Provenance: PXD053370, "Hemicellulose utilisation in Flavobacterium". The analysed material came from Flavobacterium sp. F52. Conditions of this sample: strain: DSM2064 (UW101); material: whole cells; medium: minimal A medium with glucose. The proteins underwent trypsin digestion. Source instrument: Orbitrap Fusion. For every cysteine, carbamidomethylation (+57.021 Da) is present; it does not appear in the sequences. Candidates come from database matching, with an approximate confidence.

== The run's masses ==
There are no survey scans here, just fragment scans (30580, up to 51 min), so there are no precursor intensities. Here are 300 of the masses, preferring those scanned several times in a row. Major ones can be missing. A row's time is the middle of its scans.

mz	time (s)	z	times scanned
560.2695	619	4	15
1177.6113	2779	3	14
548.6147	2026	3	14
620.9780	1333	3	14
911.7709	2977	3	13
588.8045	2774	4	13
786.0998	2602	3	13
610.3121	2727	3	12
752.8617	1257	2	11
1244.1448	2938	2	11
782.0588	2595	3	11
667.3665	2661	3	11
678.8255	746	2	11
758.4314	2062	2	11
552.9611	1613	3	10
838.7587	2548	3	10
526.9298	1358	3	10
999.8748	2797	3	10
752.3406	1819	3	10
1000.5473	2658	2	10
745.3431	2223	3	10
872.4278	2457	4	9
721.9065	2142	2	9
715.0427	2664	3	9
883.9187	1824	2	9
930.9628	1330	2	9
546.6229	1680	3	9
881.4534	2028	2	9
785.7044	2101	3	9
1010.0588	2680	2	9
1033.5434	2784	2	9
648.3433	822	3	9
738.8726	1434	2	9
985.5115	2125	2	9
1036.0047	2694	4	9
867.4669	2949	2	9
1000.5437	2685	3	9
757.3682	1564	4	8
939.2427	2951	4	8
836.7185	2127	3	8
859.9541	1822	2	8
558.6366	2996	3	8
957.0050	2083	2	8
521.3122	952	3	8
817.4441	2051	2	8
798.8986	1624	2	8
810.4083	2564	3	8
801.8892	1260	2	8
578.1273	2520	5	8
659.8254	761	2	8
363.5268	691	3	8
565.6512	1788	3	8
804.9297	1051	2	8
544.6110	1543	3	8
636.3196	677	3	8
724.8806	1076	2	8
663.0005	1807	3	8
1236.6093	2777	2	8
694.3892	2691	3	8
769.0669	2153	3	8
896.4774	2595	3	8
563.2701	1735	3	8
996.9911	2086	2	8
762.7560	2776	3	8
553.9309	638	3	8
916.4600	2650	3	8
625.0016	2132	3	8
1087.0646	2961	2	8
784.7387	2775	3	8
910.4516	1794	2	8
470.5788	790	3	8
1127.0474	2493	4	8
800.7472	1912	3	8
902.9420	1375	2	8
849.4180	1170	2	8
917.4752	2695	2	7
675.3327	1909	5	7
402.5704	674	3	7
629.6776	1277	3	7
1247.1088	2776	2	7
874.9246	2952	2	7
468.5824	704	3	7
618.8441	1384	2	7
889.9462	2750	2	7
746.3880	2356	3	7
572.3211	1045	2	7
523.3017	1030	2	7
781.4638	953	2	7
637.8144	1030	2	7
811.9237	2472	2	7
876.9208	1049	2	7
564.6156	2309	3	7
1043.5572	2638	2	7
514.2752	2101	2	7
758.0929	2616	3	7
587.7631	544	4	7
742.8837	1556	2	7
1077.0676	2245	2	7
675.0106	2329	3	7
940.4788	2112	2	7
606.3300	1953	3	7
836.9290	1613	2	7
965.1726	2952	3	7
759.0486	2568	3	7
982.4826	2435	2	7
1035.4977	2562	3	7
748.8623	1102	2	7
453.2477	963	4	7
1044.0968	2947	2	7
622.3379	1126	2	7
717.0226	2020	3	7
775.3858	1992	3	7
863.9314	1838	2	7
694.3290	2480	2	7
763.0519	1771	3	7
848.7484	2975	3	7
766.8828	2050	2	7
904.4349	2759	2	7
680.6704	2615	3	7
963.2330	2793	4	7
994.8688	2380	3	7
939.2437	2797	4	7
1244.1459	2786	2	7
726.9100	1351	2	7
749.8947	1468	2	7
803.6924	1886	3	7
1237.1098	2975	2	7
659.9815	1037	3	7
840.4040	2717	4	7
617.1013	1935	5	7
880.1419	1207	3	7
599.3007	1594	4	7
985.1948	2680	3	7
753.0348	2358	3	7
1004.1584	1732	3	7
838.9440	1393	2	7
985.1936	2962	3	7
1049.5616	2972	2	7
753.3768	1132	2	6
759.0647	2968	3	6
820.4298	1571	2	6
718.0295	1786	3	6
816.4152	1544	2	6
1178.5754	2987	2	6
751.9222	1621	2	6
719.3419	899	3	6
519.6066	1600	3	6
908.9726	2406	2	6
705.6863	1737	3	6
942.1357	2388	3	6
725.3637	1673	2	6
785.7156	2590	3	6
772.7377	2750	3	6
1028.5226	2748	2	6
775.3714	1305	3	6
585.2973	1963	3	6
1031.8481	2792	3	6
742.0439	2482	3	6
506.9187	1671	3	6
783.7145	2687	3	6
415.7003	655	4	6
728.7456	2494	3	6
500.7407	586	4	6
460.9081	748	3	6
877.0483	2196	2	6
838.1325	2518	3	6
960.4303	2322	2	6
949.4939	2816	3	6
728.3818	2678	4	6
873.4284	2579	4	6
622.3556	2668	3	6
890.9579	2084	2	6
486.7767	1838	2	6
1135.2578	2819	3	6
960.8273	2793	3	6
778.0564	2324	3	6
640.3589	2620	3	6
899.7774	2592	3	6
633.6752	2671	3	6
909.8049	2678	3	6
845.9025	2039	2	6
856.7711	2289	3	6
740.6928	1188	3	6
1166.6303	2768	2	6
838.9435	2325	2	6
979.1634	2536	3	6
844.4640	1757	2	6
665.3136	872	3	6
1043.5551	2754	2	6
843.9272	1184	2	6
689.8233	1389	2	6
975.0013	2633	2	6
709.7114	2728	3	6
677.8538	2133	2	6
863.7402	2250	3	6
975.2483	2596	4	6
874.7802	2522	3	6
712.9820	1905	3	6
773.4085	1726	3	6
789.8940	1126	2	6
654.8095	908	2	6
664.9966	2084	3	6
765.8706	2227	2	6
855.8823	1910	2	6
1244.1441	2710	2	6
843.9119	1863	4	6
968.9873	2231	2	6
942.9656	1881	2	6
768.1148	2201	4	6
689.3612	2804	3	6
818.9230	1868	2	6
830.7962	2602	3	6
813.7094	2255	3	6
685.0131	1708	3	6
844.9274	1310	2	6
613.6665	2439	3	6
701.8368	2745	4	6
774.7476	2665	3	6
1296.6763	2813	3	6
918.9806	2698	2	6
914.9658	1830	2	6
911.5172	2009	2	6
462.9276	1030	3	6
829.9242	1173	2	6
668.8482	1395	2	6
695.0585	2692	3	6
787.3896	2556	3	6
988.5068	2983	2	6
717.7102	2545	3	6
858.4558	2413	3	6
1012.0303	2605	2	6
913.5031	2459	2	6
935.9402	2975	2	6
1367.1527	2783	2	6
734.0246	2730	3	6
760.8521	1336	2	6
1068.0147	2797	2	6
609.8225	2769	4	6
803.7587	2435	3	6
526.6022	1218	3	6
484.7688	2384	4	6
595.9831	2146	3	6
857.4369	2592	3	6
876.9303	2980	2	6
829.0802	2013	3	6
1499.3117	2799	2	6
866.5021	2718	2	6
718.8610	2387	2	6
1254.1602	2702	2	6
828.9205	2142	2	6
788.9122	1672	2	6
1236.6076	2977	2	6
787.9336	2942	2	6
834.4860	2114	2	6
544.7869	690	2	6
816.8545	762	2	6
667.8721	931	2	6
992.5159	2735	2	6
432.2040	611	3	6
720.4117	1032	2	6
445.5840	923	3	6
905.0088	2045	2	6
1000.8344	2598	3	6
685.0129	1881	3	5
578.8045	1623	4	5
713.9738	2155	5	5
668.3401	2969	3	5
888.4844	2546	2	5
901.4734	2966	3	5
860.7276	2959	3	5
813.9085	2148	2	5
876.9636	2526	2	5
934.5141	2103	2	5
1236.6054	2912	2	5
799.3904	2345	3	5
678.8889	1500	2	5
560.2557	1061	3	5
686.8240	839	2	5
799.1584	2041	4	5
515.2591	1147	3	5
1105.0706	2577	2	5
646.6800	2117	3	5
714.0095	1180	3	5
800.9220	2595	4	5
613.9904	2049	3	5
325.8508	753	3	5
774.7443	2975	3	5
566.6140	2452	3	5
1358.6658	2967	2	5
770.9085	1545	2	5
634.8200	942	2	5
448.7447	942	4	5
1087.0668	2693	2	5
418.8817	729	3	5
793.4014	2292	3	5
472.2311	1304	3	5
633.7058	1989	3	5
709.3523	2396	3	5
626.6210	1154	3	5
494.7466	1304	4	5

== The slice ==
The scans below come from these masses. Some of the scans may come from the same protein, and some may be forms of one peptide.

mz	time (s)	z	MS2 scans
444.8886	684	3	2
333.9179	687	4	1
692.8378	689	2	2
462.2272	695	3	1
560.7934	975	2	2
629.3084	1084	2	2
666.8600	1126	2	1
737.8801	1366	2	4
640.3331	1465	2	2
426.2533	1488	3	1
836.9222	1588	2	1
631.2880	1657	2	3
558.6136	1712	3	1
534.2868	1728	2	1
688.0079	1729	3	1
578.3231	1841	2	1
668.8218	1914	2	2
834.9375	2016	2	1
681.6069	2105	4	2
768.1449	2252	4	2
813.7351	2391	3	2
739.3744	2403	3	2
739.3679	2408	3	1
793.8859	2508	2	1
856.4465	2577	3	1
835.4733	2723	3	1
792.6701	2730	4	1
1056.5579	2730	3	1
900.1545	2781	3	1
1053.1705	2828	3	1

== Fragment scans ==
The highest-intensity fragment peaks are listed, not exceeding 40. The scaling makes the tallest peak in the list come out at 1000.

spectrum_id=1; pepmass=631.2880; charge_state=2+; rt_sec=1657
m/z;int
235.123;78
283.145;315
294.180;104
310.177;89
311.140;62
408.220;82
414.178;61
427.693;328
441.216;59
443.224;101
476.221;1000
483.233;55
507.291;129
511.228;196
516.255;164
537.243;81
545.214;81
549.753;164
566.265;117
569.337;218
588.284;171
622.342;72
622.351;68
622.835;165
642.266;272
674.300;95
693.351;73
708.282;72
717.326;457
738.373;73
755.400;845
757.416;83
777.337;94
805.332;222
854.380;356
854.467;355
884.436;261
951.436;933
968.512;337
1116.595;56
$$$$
Rank 1: YFPHEFMYK
Estimated probability: 0.99
Source protein: Deoxyhypusine synthase (NU08_2286, A0A444VYJ5, Flavobacterium anhuiense)
Fragment annotation: 283.15 is a2, 310.18 is y2, 311.14 is b2, 414.18 is int(HEF), 427.69 is y6(2+), 441.22 is y3, 476.22 is y7(2+), 511.23 is int(FPHE), 545.21 is int(HEFM), 549.75 is y8(2+), 588.28 is y4, 642.27 is int(PHEFM), 674.30 is b5, 717.33 is y5, 805.33 is int(PHEFMY), 854.38 is y6, 951.44 is y7
Apparently also in the isolation window: RALLDADVNFK (2+, m/z 631.35): 294.18 is y2, 408.22 is y3, 507.29 is y4, 569.34 is b5, 693.35 is y6, 755.40 is b7, 854.47 is b8, 968.51 is b9

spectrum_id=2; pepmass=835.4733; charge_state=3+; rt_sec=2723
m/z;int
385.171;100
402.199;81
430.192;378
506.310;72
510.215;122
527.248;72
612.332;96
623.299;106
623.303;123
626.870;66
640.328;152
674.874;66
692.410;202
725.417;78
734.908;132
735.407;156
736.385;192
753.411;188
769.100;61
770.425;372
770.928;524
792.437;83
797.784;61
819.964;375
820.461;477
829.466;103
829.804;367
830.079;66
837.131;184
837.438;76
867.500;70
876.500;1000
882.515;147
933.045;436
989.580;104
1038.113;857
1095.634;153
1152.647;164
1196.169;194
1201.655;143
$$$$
Rank 1: LSDNPLILVAESLEKPGNVGAVLR
Estimated probability: 0.90
Fragment annotation: 402.20 is a4, 430.19 is b4, 510.22 is b5-17, 527.25 is b5, 612.33 is a6, 623.30 is b6-17, 626.87 is y12(2+), 640.33 is b6, 725.42 is a7, 734.91 is y14(2+), 735.41 is b7-18, 736.39 is b7-17, 753.41 is b7, 770.43 is y15(2+), 770.93 is y15(2+) M+1, 819.96 is y16(2+), 820.46 is y16(2+) M+1, 829.47 is p-18(3+), 829.80 is p-17(3+), 867.50 is y17-18(2+), 876.50 is y17(2+), 882.52 is y9, 933.05 is y18(2+), 989.58 is y19(2+), 1038.11 is y20(2+), 1152.65 is y22(2+), 1196.17 is y23(2+)

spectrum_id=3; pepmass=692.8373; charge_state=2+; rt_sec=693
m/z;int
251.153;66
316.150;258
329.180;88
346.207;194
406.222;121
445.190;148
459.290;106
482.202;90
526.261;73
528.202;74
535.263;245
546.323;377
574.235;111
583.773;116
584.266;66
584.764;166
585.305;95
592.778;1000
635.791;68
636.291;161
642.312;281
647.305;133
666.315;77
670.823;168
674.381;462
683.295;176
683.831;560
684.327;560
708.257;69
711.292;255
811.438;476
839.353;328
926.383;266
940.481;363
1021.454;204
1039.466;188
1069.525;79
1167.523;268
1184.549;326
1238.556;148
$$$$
Rank 1: TVDEEHQSIQAK
Estimated probability: 0.99
Fragment annotation: 316.15 is b3, 329.18 is y3-17, 346.21 is y3, 406.22 is y7(2+), 445.19 is b4, 459.29 is y4, 526.26 is y9-18(2+), 535.26 is y9(2+), 546.32 is y5, 574.24 is b5, 583.77 is y10-18(2+), 584.27 is b10(2+), 592.78 is y10(2+), 642.31 is y11(2+), 674.38 is y6, 683.30 is a6, 683.83 is p-18(2+), 684.33 is p-17(2+), 711.29 is b6, 811.44 is y7, 839.35 is b7, 926.38 is b8, 940.48 is y8, 1021.45 is b9-18, 1039.47 is b9, 1069.53 is y9, 1167.52 is b10, 1184.55 is y10, 1238.56 is b11

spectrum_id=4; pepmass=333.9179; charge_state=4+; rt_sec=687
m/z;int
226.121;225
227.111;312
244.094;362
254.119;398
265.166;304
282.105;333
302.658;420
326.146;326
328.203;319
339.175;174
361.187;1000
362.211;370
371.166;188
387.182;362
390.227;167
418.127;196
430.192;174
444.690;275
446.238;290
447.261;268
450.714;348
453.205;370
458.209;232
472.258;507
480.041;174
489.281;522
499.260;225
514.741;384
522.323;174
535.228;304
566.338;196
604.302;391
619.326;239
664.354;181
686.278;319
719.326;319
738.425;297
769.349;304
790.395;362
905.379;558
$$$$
Rank 1: IWKDADDKGER
Estimated probability: 0.99
Source protein: Deoxyhypusine synthase (NU08_2286, A0A444VYJ5, Flavobacterium anhuiense)
Fragment annotation: 302.66 is y5(2+), 361.19 is y3, 387.18 is y7-17(2+), 444.69 is y8-17(2+), 453.21 is y8(2+), 472.26 is y4-17, 489.28 is y4, 604.30 is y5, 719.33 is y6, 905.38 is y8

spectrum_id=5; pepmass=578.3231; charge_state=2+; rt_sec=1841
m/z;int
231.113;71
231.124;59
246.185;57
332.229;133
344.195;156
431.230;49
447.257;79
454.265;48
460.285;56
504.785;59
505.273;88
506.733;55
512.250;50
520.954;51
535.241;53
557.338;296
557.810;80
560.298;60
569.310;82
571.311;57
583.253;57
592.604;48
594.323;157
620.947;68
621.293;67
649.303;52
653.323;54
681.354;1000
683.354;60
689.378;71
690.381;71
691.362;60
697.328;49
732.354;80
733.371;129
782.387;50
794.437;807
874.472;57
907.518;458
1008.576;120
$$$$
Rank 1: FTIISFDGKK
Estimated probability: 0.99
Fragment annotation: 231.11 is b2-18, 332.23 is y3, 344.20 is b3-18, 447.26 is y4, 454.27 is y8(2+), 504.79 is y9(2+), 505.27 is b9(2+), 569.31 is p-18(2+), 594.32 is y5, 681.35 is y6, 794.44 is y7, 907.52 is y8, 1008.58 is y9

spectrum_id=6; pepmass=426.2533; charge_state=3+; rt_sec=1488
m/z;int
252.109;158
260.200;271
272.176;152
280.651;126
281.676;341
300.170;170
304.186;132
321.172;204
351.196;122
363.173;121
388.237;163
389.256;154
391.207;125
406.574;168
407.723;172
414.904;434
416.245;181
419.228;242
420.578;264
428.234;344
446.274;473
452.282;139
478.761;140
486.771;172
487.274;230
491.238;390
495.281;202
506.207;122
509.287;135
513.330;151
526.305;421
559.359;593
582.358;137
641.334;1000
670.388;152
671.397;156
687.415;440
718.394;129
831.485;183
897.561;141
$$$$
Rank 1: NHKPLQLWLK
Estimated probability: 0.99
Fragment annotation: 252.11 is b2, 260.20 is y2, 351.20 is b6-17(2+), 363.17 is b3-17, 416.25 is b7(2+), 420.58 is p-17(3+), 446.27 is y3, 509.29 is b8(2+), 513.33 is y8(2+), 559.36 is y4, 670.39 is y5-17, 687.42 is y5, 718.39 is b6, 831.49 is b7, 897.56 is y7

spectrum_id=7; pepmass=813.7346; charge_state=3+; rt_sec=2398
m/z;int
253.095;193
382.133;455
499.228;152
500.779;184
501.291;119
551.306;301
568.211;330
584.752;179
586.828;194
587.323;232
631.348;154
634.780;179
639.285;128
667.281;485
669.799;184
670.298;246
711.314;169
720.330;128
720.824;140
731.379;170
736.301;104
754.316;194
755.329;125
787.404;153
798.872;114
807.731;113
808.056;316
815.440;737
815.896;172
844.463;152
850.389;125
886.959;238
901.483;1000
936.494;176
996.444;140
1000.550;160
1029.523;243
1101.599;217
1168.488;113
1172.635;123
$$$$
Rank 1: DHEWVSIEGDVATVGITHFAQK
Estimated probability: 0.99
Source protein: Glycine cleavage system H protein (gcvH, A0A444VTD4, Flavobacterium anhuiense)
Fragment annotation: 253.10 is b2, 382.13 is b3, 500.78 is y9(2+), 551.31 is y10(2+), 568.21 is b4, 584.75 is b10(2+), 586.83 is y11(2+), 639.29 is a5, 667.28 is b5, 669.80 is b12(2+), 670.30 is b12(2+) M+1, 711.31 is b13-18(2+), 720.33 is b13(2+), 731.38 is y6, 736.30 is b6-18, 754.32 is b6, 807.73 is p-18(3+), 808.06 is p-17(3+), 844.46 is y7, 886.96 is y17(2+), 901.48 is y8, 936.49 is y18(2+), 996.44 is b8, 1000.55 is y9, 1029.52 is y19(2+), 1101.60 is y10, 1168.49 is b10, 1172.64 is y11

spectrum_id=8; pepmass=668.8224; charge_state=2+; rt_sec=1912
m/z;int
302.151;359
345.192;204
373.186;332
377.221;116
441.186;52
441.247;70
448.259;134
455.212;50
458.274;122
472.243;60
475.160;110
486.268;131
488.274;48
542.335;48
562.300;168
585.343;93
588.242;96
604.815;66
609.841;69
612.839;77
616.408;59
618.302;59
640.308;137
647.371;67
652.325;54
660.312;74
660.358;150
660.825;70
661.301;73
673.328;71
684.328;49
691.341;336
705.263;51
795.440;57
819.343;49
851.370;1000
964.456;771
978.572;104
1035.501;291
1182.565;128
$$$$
Rank 1: GPFALCENAMVK
Estimated probability: 0.99
Source protein: UDP-N-acetylglucosamine diphosphorylase/glucosamine-1-phosphate N-acetyltransferase (SAMN02927916_3840, A0ABY0M156, Flavobacterium anhuiense)
Fragment annotation: 302.15 is b3, 345.19 is a4, 373.19 is b4, 377.22 is y3, 448.26 is y4, 458.27 is a5, 475.16 is int(CENA), 486.27 is b5, 562.30 is y5, 640.31 is y11(2+), 660.31 is p-17(2+), 673.33 is y6-18, 691.34 is y6, 851.37 is y7, 964.46 is y8, 1035.50 is y9, 1182.57 is y10

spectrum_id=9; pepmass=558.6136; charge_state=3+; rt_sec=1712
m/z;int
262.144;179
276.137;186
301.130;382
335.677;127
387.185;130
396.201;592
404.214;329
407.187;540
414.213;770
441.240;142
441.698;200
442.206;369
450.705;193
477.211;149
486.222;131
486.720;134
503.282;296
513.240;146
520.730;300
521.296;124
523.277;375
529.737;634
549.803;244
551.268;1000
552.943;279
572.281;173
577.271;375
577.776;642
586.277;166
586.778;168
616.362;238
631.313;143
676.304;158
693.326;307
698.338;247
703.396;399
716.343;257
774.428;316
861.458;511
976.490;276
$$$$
Rank 1: HYLHFN[Deamidated]SASLVDAAK
Estimated probability: 0.99
Source protein: Deoxyhypusine synthase (NU08_2286, A0A444VYJ5, Flavobacterium anhuiense)
Fragment annotation: 276.14 is b4(2+), 301.13 is b2, 387.19 is y4-17, 396.20 is b3-18, 404.21 is y4, 407.19 is b6(2+), 414.21 is b3, 441.70 is b7-18(2+), 450.71 is b7(2+), 477.21 is b8-18(2+), 486.22 is b8(2+), 486.72 is b8(2+) M+1, 503.28 is y5, 513.24 is int(LHFN[Deamidated]), 520.73 is b9-18(2+), 523.28 is a4, 529.74 is b9(2+), 551.27 is b4, 552.94 is p-17(3+), 577.27 is b10-18(2+), 577.78 is b10-17(2+), 586.28 is b10(2+), 586.78 is b10(2+) M+1, 616.36 is y6, 693.33 is b12(2+), 698.34 is b5, 703.40 is y7, 774.43 is y8, 861.46 is y9, 976.49 is y10

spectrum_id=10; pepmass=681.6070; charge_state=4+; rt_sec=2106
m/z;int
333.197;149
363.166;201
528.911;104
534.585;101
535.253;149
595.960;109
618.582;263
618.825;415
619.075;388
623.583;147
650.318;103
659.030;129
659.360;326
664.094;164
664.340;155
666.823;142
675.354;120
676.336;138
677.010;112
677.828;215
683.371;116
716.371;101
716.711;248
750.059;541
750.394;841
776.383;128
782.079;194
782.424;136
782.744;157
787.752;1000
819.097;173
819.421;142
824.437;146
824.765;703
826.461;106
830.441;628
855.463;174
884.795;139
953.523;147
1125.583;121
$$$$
Rank 1: AYQLTGDHKTDLDAIKQHIEIWK
Estimated probability: 0.90
Fragment annotation: 333.20 is y2, 363.17 is b3, 659.03 is y16(3+), 716.37 is y18(3+), 716.71 is y18(3+) M+1, 750.06 is y19(3+), 750.39 is y19(3+) M+1, 787.75 is y20(3+), 830.44 is y21(3+), 855.46 is y14(2+), 884.80 is y22(3+), 953.52 is y7

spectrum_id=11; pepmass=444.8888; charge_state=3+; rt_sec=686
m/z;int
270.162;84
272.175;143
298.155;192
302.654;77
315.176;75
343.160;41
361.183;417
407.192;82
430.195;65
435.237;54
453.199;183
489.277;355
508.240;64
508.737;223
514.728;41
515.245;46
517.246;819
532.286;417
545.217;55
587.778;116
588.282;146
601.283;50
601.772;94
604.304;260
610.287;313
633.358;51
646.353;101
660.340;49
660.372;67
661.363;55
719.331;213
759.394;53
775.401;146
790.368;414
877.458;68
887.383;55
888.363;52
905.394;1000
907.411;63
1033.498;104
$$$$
Same neutral mass as scan 4, in a different charge state and at about the same time. Recurring here: that scan's y3, y4, y5, y5(2+), y6, y8 and y8(2+).
Rank 1: IWKDADDKGER
Estimated probability: 0.99
Source protein: Deoxyhypusine synthase (NU08_2286, A0A444VYJ5, Flavobacterium anhuiense)
Fragment annotation: 272.18 is a2, 302.65 is y5(2+), 361.18 is y3, 407.19 is y10(3+), 430.20 is int(KDAD), 453.20 is y8(2+), 489.28 is y4, 508.24 is y9-18(2+), 508.74 is y9-17(2+), 517.25 is y9(2+), 601.28 is y10-18(2+), 601.77 is y10-17(2+), 604.30 is y5, 610.29 is y10(2+), 719.33 is y6, 790.37 is y7, 887.38 is y8-18, 888.36 is y8-17, 905.39 is y8, 1033.50 is y9

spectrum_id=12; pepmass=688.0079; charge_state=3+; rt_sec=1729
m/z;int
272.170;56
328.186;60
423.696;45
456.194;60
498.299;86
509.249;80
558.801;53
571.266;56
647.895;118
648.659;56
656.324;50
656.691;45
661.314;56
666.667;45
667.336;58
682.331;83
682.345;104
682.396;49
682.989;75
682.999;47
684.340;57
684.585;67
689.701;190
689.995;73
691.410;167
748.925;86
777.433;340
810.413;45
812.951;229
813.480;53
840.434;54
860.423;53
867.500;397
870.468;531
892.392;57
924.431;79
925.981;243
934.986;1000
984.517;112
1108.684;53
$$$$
Rank 1: HASNVM[Oxidation]NSAQNIEDIFKK
Estimated probability: 0.60
Fragment annotation: 456.19 is b9-17(2+), 509.25 is b5, 558.80 is y9-18(2+), 682.33 is p-17(3+)

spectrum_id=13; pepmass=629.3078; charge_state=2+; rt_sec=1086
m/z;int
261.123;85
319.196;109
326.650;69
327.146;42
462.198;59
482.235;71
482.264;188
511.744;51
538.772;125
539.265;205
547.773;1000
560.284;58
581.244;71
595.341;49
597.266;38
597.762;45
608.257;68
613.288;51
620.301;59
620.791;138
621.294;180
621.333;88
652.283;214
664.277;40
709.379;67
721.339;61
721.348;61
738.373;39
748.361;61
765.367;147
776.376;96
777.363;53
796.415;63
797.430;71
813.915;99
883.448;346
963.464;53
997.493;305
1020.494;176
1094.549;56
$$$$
Rank 1: YPNSSNIYTAK
Estimated probability: 0.99
Fragment annotation: 261.12 is b2, 319.20 is y3, 462.20 is b4, 482.26 is y4, 538.77 is y10-18(2+), 539.27 is y10-17(2+), 547.77 is y10(2+), 595.34 is y5, 613.29 is int(PNSSNI), 620.30 is p-18(2+), 620.79 is p-17(2+), 621.29 is p-17(2+) M+1, 709.38 is y6, 796.42 is y7, 883.45 is y8, 997.49 is y9, 1094.55 is y10

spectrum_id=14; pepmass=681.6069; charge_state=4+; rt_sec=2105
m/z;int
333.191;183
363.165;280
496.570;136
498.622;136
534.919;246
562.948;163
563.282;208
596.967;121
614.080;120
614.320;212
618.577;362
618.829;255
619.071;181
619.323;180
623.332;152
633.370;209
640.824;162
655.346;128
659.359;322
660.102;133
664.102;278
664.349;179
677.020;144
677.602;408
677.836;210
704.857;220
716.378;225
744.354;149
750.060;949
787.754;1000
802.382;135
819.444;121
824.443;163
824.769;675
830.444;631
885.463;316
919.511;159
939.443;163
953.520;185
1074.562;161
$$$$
The same precursor as scan 10 and at about the same time. Shared peaks include that scan's b3, y2, y7, y18(3+), y19(3+), y20(3+) and y21(3+).
Rank 1: AYQLTGDHKTDLDAIKQHIEIWK
Estimated probability: 0.90
Fragment annotation: 333.19 is y2, 363.17 is b3, 498.62 is y12(3+), 633.37 is y10(2+), 716.38 is y18(3+), 750.06 is y19(3+), 787.75 is y20(3+), 830.44 is y21(3+), 919.51 is y15(2+), 953.52 is y7

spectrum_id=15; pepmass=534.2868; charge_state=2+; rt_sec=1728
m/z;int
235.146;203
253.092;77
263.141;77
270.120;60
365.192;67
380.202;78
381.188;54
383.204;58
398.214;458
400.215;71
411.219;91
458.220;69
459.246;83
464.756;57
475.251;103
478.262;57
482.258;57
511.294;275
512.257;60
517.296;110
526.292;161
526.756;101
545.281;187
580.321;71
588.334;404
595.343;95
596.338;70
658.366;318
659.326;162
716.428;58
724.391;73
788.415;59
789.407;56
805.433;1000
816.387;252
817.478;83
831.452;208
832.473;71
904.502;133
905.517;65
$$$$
Rank 1: YVFFLHNK
Estimated probability: 0.99
Fragment annotation: 235.15 is a2, 263.14 is b2, 365.19 is int(LHN), 380.20 is y3-18, 381.19 is y3-17, 398.21 is y3, 511.29 is y4, 512.26 is int(FLHN), 658.37 is y5, 788.42 is y6-17, 789.41 is b6-18, 805.43 is y6, 904.50 is y7

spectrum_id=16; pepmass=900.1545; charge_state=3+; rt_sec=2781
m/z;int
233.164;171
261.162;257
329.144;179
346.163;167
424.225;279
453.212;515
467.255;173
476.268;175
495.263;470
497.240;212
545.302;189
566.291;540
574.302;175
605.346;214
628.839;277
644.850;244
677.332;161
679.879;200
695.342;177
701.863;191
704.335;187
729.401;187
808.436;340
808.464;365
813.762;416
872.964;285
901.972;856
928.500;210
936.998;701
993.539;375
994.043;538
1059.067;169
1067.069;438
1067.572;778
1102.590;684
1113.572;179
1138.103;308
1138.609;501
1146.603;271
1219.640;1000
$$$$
Rank 1: FIYAAFLQEASVVLGNEELKELSK
Estimated probability: 0.90
Fragment annotation: 233.16 is a2, 261.16 is b2, 329.14 is int(QEA), 424.23 is b3, 453.21 is int(YAAF), 476.27 is y4, 495.26 is b4, 545.30 is y9(2+), 566.29 is b5, 679.88 is y12(2+), 695.34 is b6-18, 729.40 is y13(2+), 808.44 is y15(2+), 872.96 is y16(2+), 928.50 is y17-17(2+), 937.00 is y17(2+), 993.54 is y18(2+), 994.04 is y18(2+) M+1, 1067.07 is y19(2+), 1067.57 is y19(2+) M+1, 1102.59 is y20(2+), 1138.10 is y21(2+), 1138.61 is y21(2+) M+1, 1146.60 is y10, 1219.64 is y22(2+)

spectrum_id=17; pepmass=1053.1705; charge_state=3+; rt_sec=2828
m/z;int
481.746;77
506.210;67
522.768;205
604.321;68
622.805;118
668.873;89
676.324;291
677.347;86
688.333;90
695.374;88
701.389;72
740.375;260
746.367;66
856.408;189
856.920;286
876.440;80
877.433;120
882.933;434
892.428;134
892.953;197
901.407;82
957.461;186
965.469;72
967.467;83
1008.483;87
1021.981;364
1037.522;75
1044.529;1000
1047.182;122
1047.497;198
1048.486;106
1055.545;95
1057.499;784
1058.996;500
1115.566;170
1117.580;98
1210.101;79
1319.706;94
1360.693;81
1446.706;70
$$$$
Rank 1: DMIQNHLLQILCMTAMEAPASLSADDIR
Estimated probability: 0.90
Fragment annotation: 506.21 is int(LCMT), 522.77 is y10(2+), 622.81 is y12(2+), 676.32 is y6, 688.33 is y13(2+), 740.38 is b12(2+), 856.41 is b14(2+), 876.44 is y8, 882.93 is b15-18(2+), 957.46 is b16(2+), 965.47 is b8, 1021.98 is b17(2+), 1044.53 is y10, 1047.18 is p-18(3+), 1047.50 is p-17(3+), 1048.49 is b18-18(2+), 1057.50 is b18(2+), 1115.57 is y11, 1210.10 is y22(2+), 1319.71 is b11, 1446.71 is y14

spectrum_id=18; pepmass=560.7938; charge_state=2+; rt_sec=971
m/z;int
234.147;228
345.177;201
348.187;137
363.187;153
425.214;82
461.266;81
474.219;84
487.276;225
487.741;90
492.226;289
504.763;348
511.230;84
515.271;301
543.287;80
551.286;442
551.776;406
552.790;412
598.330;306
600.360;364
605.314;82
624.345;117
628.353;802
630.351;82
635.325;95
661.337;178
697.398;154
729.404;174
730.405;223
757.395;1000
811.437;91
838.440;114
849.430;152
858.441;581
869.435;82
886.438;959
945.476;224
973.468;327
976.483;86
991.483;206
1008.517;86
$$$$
Rank 1: none found
Part of the spectrum fits: RNPFIEESK (2+, m/z 560.29): 234.15 is y2, 363.19 is y3, 515.27 is b4, 605.31 is y5, 628.35 is b5, 757.40 is b6, 849.43 is y7, 886.44 is b7, 973.47 is b8

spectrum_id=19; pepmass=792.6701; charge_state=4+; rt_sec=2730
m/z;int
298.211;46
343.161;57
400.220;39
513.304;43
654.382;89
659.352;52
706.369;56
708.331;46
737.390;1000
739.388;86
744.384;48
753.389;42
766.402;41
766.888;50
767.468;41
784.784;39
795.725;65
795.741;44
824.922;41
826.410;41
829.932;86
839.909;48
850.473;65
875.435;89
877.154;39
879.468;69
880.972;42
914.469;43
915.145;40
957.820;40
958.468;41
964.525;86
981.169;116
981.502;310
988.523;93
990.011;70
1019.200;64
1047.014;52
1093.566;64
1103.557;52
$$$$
Rank 1: LIAENLIQELDKDYVFAVENIPENHLK
Estimated probability: 0.90
Fragment annotation: 298.21 is b3, 343.16 is int(VEN), 654.38 is b6, 737.39 is y6, 739.39 is b13-18(2+), 767.47 is b7, 829.93 is b14(2+), 850.47 is y7, 879.47 is b15(2+), 914.47 is y23(3+), 964.53 is y8, 981.17 is y25(3+), 981.50 is y25(3+) M+1, 988.52 is b17(2+), 1093.57 is y9

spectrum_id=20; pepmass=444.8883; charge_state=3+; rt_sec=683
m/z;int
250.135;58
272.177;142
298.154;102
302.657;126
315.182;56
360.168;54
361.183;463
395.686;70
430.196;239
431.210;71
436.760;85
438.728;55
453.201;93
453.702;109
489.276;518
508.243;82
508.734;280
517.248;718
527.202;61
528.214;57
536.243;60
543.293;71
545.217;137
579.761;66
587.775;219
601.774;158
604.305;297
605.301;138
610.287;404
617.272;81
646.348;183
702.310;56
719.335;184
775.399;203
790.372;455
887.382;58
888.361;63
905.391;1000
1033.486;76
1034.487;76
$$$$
The same neutral mass as scan 4, in a different charge state and at about the same time. The peaks in common include that scan's y3, y4, y5, y5(2+), y6, y8 and y8(2+).
Rank 1: IWKDADDKGER
Estimated probability: 0.99
Source protein: Deoxyhypusine synthase (NU08_2286, A0A444VYJ5, Flavobacterium anhuiense)
Fragment annotation: 272.18 is a2, 302.66 is y5(2+), 315.18 is int(WK), 360.17 is y6(2+), 361.18 is y3, 395.69 is y7(2+), 430.20 is int(KDAD), 453.20 is y8(2+), 489.28 is y4, 508.24 is y9-18(2+), 508.73 is y9-17(2+), 517.25 is y9(2+), 543.29 is b4, 601.77 is y10-17(2+), 604.31 is y5, 610.29 is y10(2+), 702.31 is y6-17, 719.34 is y6, 790.37 is y7, 887.38 is y8-18, 888.36 is y8-17, 905.39 is y8, 1033.49 is y9, 1034.49 is y9 M+1

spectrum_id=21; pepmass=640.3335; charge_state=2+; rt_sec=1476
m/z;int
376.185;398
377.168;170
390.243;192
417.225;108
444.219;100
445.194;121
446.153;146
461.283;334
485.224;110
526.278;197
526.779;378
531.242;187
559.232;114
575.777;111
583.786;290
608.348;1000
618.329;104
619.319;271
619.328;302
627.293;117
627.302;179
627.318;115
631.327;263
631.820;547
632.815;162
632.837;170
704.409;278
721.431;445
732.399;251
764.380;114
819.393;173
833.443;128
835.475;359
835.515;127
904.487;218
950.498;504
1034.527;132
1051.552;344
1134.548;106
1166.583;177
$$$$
Rank 1: LDTDNLFASKR
Estimated probability: 0.99
Fragment annotation: 390.24 is y3, 445.19 is b4, 446.15 is int(DTDN), 461.28 is y4, 526.28 is y9(2+), 531.24 is a5, 559.23 is b5, 583.79 is y10(2+), 608.35 is y5, 631.33 is p-18(2+), 631.82 is p-17(2+), 704.41 is y6-17, 721.43 is y6, 819.39 is b7, 835.48 is y7, 950.50 is y8, 1034.53 is y9-17, 1051.55 is y9, 1166.58 is y10
Apparently also in the isolation window: RVEFSITANDK (2+, m/z 640.33): 619.32 is b5, 732.40 is b6, 833.44 is b7, 904.49 is b8

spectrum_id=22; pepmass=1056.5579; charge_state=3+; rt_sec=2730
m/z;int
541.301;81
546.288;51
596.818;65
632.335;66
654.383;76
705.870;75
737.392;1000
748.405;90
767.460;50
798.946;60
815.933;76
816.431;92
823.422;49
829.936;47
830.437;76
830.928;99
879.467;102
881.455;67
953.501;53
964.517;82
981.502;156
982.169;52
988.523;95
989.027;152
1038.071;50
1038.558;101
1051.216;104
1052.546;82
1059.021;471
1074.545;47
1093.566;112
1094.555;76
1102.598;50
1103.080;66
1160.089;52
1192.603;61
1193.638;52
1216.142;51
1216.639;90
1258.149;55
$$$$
Same neutral mass as scan 19, in a different charge state and at about the same time. Recurring here: scan 19's b6, b7, b14(2+), b15(2+), b17(2+), y6, y8 and y9.
Rank 1: LIAENLIQELDKDYVFAVENIPENHLK
Estimated probability: 0.90
Fragment annotation: 541.30 is b5, 596.82 is y10(2+), 632.34 is y11(2+), 654.38 is b6, 705.87 is y12(2+), 737.39 is y6, 748.41 is b13(2+), 767.46 is b7, 829.94 is b14(2+), 830.44 is b14(2+) M+1, 879.47 is b15(2+), 964.52 is y8, 988.52 is b17(2+), 989.03 is b17(2+) M+1, 1038.07 is b18(2+), 1093.57 is y9, 1102.60 is b19(2+), 1192.60 is y20-17(2+), 1216.14 is b21(2+), 1216.64 is b21(2+) M+1

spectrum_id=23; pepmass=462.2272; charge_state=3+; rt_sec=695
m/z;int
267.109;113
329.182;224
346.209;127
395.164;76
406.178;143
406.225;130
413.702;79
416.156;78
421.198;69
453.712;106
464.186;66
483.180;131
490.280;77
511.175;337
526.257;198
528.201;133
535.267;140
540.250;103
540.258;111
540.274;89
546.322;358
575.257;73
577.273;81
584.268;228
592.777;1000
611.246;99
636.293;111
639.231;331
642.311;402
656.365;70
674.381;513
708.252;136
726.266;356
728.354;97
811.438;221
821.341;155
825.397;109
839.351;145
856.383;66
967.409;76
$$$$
Same neutral mass as scan 3, at another charge and at about the same time. Shared peaks include scan 3's y3, y5, y6, y7, y7(2+), y9(2+), y10(2+) and y11(2+).
Rank 1: TVDEEHQSIQAK
Estimated probability: 0.99
Fragment annotation: 267.11 is int(EH), 329.18 is y3-17, 346.21 is y3, 395.16 is int(EHQ), 406.23 is y7(2+), 511.18 is int(DEEH), 526.26 is y9-18(2+), 535.27 is y9(2+), 546.32 is y5, 575.26 is b10-18(2+), 584.27 is b10(2+), 592.78 is y10(2+), 642.31 is y11(2+), 656.37 is y6-18, 674.38 is y6, 811.44 is y7, 821.34 is b7-18, 839.35 is b7

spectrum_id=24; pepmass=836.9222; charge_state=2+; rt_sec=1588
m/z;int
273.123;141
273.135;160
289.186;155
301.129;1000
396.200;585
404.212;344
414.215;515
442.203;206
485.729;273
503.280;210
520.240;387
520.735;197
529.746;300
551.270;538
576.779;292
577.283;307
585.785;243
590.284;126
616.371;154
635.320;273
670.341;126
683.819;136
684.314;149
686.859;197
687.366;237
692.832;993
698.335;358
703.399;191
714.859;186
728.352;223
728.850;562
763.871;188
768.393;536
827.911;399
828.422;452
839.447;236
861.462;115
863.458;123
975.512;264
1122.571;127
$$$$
Against scan 9, the neutral mass is about 0.99 Da lighter. The peaks in common include that scan's b3, b4, b5, y4, y5, y6, y7 and y9. Shifted by that mass, divided by the ion's charge: that scan's b8(2+) to 485.73, b10(2+) to 585.79, b12(2+) to 692.83, y10 to 975.51.
Rank 1: HYLHFNSASLVDAAK
Estimated probability: 0.99
Source protein: Deoxyhypusine synthase (NU08_2286, A0A444VYJ5, Flavobacterium anhuiense)
Fragment annotation: 273.14 is a2, 289.19 is y3, 301.13 is b2, 396.20 is b3-18, 404.21 is y4, 414.22 is b3, 485.73 is b8(2+), 503.28 is y5, 520.24 is b9-18(2+), 520.74 is b9-17(2+), 551.27 is b4, 576.78 is b10-18(2+), 577.28 is b10-18(2+) M+1, 585.79 is b10(2+), 616.37 is y6, 635.32 is b11(2+), 670.34 is a5, 683.82 is b12-18(2+), 684.31 is b12-17(2+), 686.86 is y13(2+), 687.37 is y13(2+) M+1, 692.83 is b12(2+), 698.34 is b5, 703.40 is y7, 728.35 is b13(2+), 763.87 is b14(2+), 768.39 is y14(2+), 827.91 is p-18(2+), 861.46 is y9, 975.51 is y10, 1122.57 is y11

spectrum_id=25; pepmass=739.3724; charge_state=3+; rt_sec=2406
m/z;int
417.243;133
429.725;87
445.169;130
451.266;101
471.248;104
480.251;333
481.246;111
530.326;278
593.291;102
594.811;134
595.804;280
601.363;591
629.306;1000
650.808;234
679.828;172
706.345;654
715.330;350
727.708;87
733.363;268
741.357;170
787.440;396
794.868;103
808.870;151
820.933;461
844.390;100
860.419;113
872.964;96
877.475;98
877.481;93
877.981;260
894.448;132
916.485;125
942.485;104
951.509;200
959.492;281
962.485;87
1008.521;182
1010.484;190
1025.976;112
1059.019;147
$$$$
Rank 1: VPNYRDLTPEDEWALLER
Estimated probability: 0.99
Source protein: Deoxyhypusine synthase (NU08_2286, A0A444VYJ5, Flavobacterium anhuiense)
Fragment annotation: 417.24 is y3, 429.73 is b7(2+), 480.25 is b8(2+), 530.33 is y4, 593.29 is b10(2+), 601.36 is y5, 629.31 is y10(2+), 650.81 is b11(2+), 679.83 is y11(2+), 706.35 is y17(3+), 715.33 is b12(2+), 733.36 is p-18(3+), 787.44 is y6, 916.49 is y7, 959.49 is b8, 1010.48 is y16(2+), 1059.02 is y17(2+)

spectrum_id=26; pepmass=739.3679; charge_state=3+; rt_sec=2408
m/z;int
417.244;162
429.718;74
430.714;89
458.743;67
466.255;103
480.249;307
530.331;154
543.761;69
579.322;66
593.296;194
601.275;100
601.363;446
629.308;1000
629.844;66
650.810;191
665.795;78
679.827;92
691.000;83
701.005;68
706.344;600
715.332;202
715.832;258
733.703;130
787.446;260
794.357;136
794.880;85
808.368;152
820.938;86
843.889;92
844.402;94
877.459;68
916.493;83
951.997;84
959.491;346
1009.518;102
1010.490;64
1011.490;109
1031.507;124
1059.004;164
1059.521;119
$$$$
The same precursor as scan 25 and at about the same time. Recurring here: that scan's y5, y6, y7, y10(2+), y11(2+), y16(2+), y17(2+) and y17(3+).
Rank 1: VPNYRDLTPEDEWALLER
Estimated probability: 0.99
Source protein: Deoxyhypusine synthase (NU08_2286, A0A444VYJ5, Flavobacterium anhuiense)
Fragment annotation: 417.24 is y3, 458.74 is y7(2+), 480.25 is b8(2+), 530.33 is y4, 593.30 is b10(2+), 601.36 is y5, 629.31 is y10(2+), 650.81 is b11(2+), 679.83 is y11(2+), 706.34 is y17(3+), 715.33 is b12(2+), 715.83 is b12(2+) M+1, 733.70 is p-17(3+), 787.45 is y6, 808.37 is b13(2+), 843.89 is b14(2+), 916.49 is y7, 959.49 is b8, 1010.49 is y16(2+), 1031.51 is y8, 1059.00 is y17(2+)

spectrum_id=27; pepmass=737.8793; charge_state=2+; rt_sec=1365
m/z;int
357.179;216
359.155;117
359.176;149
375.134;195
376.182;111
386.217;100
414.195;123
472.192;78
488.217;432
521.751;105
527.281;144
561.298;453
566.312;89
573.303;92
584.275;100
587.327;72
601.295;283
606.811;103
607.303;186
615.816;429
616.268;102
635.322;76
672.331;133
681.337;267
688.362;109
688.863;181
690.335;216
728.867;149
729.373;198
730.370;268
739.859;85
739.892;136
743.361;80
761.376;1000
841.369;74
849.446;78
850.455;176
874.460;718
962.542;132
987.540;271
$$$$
Rank 1: LMNELIAEGKNDK
Estimated probability: 0.99
Fragment annotation: 359.16 is y3-17, 359.18 is b3, 375.13 is int(MNE), 376.18 is y3, 488.22 is b4, 561.30 is y5, 573.30 is a5, 584.28 is b5-17, 601.30 is b5, 606.81 is y11-18(2+), 607.30 is y11-17(2+), 615.82 is y11(2+), 672.33 is y6-18, 681.34 is y12(2+), 690.34 is y6, 728.87 is p-18(2+), 729.37 is p-17(2+), 743.36 is y7-18, 761.38 is y7, 874.46 is y8, 987.54 is y9

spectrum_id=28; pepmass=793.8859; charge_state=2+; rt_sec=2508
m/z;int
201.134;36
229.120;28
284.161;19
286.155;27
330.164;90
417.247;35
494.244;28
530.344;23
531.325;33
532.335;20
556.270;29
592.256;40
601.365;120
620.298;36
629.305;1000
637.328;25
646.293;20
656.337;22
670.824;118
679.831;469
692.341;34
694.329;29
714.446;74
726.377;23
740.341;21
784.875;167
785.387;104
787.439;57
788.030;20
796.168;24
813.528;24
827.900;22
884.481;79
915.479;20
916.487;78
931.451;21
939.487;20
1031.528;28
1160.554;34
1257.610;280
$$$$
Compared with scan 26, the neutral mass is about 629.32 Da lighter. Recurring here: that scan's y3, y5, y6, y7, y8, y10(2+) and y11(2+). Shifted by that mass: that scan's b8 to 330.16 (b3 here).
Rank 1: DLTPEDEWALLER
Estimated probability: 0.99
Source protein: Deoxyhypusine synthase (NU08_2286, A0A444VYJ5, Flavobacterium anhuiense)
Fragment annotation: 229.12 is b2, 286.16 is y2-18, 330.16 is b3, 417.25 is y3, 556.27 is b5, 601.37 is y5, 620.30 is y10-18(2+), 629.31 is y10(2+), 670.82 is y11-18(2+), 679.83 is y11(2+), 784.88 is p-18(2+), 785.39 is p-17(2+), 787.44 is y6, 916.49 is y7, 1031.53 is y8, 1160.55 is y9, 1257.61 is y10

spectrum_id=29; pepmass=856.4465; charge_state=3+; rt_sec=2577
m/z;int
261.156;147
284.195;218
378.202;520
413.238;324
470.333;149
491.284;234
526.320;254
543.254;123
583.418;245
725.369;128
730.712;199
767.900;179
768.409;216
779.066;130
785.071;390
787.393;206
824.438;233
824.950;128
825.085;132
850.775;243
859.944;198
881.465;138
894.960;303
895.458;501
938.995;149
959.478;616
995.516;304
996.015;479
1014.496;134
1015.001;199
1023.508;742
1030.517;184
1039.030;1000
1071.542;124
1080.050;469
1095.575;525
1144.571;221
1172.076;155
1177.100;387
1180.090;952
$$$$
Rank 1: TLYLSNNNIEDADEALAHLPLLK
Estimated probability: 0.90
Fragment annotation: 378.20 is b3, 470.33 is y4, 491.28 is b4, 583.42 is y5, 730.71 is y20(3+), 767.90 is y14(2+), 785.07 is y21(3+), 824.44 is y15(2+), 850.78 is p-17(3+), 881.47 is y16(2+), 995.52 is y18(2+), 996.02 is y18(2+) M+1, 1030.52 is y19-17(2+), 1039.03 is y19(2+), 1095.58 is y20(2+), 1144.57 is b10-18, 1177.10 is y21(2+)

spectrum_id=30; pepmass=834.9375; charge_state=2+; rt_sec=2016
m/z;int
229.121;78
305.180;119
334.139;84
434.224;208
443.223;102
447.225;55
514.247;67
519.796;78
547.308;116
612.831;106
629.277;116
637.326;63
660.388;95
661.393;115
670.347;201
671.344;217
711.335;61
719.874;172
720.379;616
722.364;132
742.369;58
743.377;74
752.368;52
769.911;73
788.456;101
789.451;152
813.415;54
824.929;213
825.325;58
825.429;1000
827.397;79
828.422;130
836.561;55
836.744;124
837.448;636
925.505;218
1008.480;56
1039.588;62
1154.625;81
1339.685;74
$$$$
Rank 1: SPIHASREEIMLASK
Estimated probability: 0.35
Source protein: Transcriptional regulator (JJC05_05150, A0A8G0KXY5, Flavobacterium columnare), if the peptide is right
Fragment annotation: 305.18 is y3
Apparently also in the isolation window: EVVDADIHQIIEASK (2+, m/z 833.93): 434.22 is y4, 514.25 is b5, 547.31 is y5, 629.28 is b6, 660.39 is y6, 788.46 is y7, 925.51 is y8, 1339.69 is y12

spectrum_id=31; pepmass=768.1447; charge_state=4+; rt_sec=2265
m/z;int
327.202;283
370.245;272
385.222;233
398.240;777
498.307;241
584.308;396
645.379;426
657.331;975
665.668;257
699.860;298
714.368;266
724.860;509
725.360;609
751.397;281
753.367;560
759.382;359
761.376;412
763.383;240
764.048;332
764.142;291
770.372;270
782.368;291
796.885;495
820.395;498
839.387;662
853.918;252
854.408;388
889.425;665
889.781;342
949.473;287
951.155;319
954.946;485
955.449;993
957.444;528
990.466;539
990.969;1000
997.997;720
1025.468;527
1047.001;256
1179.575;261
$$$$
Rank 1: unidentified

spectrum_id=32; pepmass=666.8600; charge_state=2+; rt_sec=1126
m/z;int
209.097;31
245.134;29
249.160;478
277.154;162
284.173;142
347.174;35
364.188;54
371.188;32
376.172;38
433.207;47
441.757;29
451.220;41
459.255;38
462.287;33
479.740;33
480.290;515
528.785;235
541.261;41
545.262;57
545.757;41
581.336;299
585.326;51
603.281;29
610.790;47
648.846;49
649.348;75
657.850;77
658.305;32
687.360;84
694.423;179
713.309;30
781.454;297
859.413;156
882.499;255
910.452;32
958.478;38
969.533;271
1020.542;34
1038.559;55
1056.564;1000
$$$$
Rank 1: YISSTSLTPVHK
Estimated probability: 0.99
Source protein: Alkylhydroperoxidase (NU08_3315, A0A444VWA2, Flavobacterium anhuiense)
Fragment annotation: 249.16 is a2, 277.15 is b2, 284.17 is y2, 364.19 is b3, 433.21 is b4-18, 441.76 is y8(2+), 451.22 is b4, 480.29 is y4, 528.79 is y10(2+), 581.34 is y5, 585.33 is y11(2+), 657.85 is p-18(2+), 694.42 is y6, 781.45 is y7, 882.50 is y8, 969.53 is y9, 1038.56 is y10-18, 1056.56 is y10
Apparently also in the isolation window: LMMVGDGPEKEK (2+, m/z 667.33): 376.17 is b3, 687.36 is y6, 859.41 is y8, 958.48 is y9

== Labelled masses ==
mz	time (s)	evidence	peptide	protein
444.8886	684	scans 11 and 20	IWKDADDKGER	Deoxyhypusine synthase (A0A444VYJ5)
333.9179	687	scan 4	IWKDADDKGER	Deoxyhypusine synthase (A0A444VYJ5)
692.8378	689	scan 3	TVDEEHQSIQAK	-
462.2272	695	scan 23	TVDEEHQSIQAK	-
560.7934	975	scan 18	unassigned	-
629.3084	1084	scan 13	YPNSSNIYTAK	-
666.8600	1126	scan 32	YISSTSLTPVHK	Alkylhydroperoxidase (A0A444VWA2)
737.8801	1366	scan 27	LMNELIAEGKNDK	-
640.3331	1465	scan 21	LDTDNLFASKR	-
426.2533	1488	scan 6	NHKPLQLWLK	-
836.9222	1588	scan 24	HYLHFNSASLVDAAK	Deoxyhypusine synthase (A0A444VYJ5)
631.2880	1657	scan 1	YFPHEFMYK	Deoxyhypusine synthase (A0A444VYJ5)
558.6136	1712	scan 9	HYLHFN[Deamidated]SASLVDAAK	Deoxyhypusine synthase (A0A444VYJ5)
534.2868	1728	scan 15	YVFFLHNK	-
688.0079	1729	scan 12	HASNVM[Oxidation]NSAQNIEDIFKK (uncertain)	-
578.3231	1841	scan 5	FTIISFDGKK	-
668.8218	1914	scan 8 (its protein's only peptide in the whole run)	GPFALCENAMVK	UDP-N-acetylglucosamine diphosphorylase/glucosamine-1-phosphate N-acetyltransferase (A0ABY0M156) (rests on one peptide)
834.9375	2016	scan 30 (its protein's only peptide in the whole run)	SPIHASREEIMLASK (only a guess)	Transcriptional regulator (A0A8G0KXY5), if the peptide is right (rests on one peptide)
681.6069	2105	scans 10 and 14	AYQLTGDHKTDLDAIKQHIEIWK	-
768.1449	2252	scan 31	unassigned	-
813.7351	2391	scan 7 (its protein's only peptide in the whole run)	DHEWVSIEGDVATVGITHFAQK	gcvH (rests on one peptide)
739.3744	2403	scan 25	VPNYRDLTPEDEWALLER	Deoxyhypusine synthase (A0A444VYJ5)
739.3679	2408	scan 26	VPNYRDLTPEDEWALLER	Deoxyhypusine synthase (A0A444VYJ5)
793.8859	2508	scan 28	DLTPEDEWALLER	Deoxyhypusine synthase (A0A444VYJ5)
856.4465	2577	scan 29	TLYLSNNNIEDADEALAHLPLLK	-
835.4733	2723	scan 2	LSDNPLILVAESLEKPGNVGAVLR	-
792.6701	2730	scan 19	LIAENLIQELDKDYVFAVENIPENHLK	-
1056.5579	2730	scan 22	LIAENLIQELDKDYVFAVENIPENHLK	-
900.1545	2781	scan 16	FIYAAFLQEASVVLGNEELKELSK	-
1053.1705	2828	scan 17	DMIQNHLLQILCMTAMEAPASLSADDIR	-

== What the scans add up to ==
- Scans 1, 4, 9, 11, 20, 24, 25, 26 and 28: 5 peptides of Deoxyhypusine synthase (NU08_2286, A0A444VYJ5, Flavobacterium anhuiense). These scans cover residues 12-26, 90-107 and 133-152 of its 322 residues.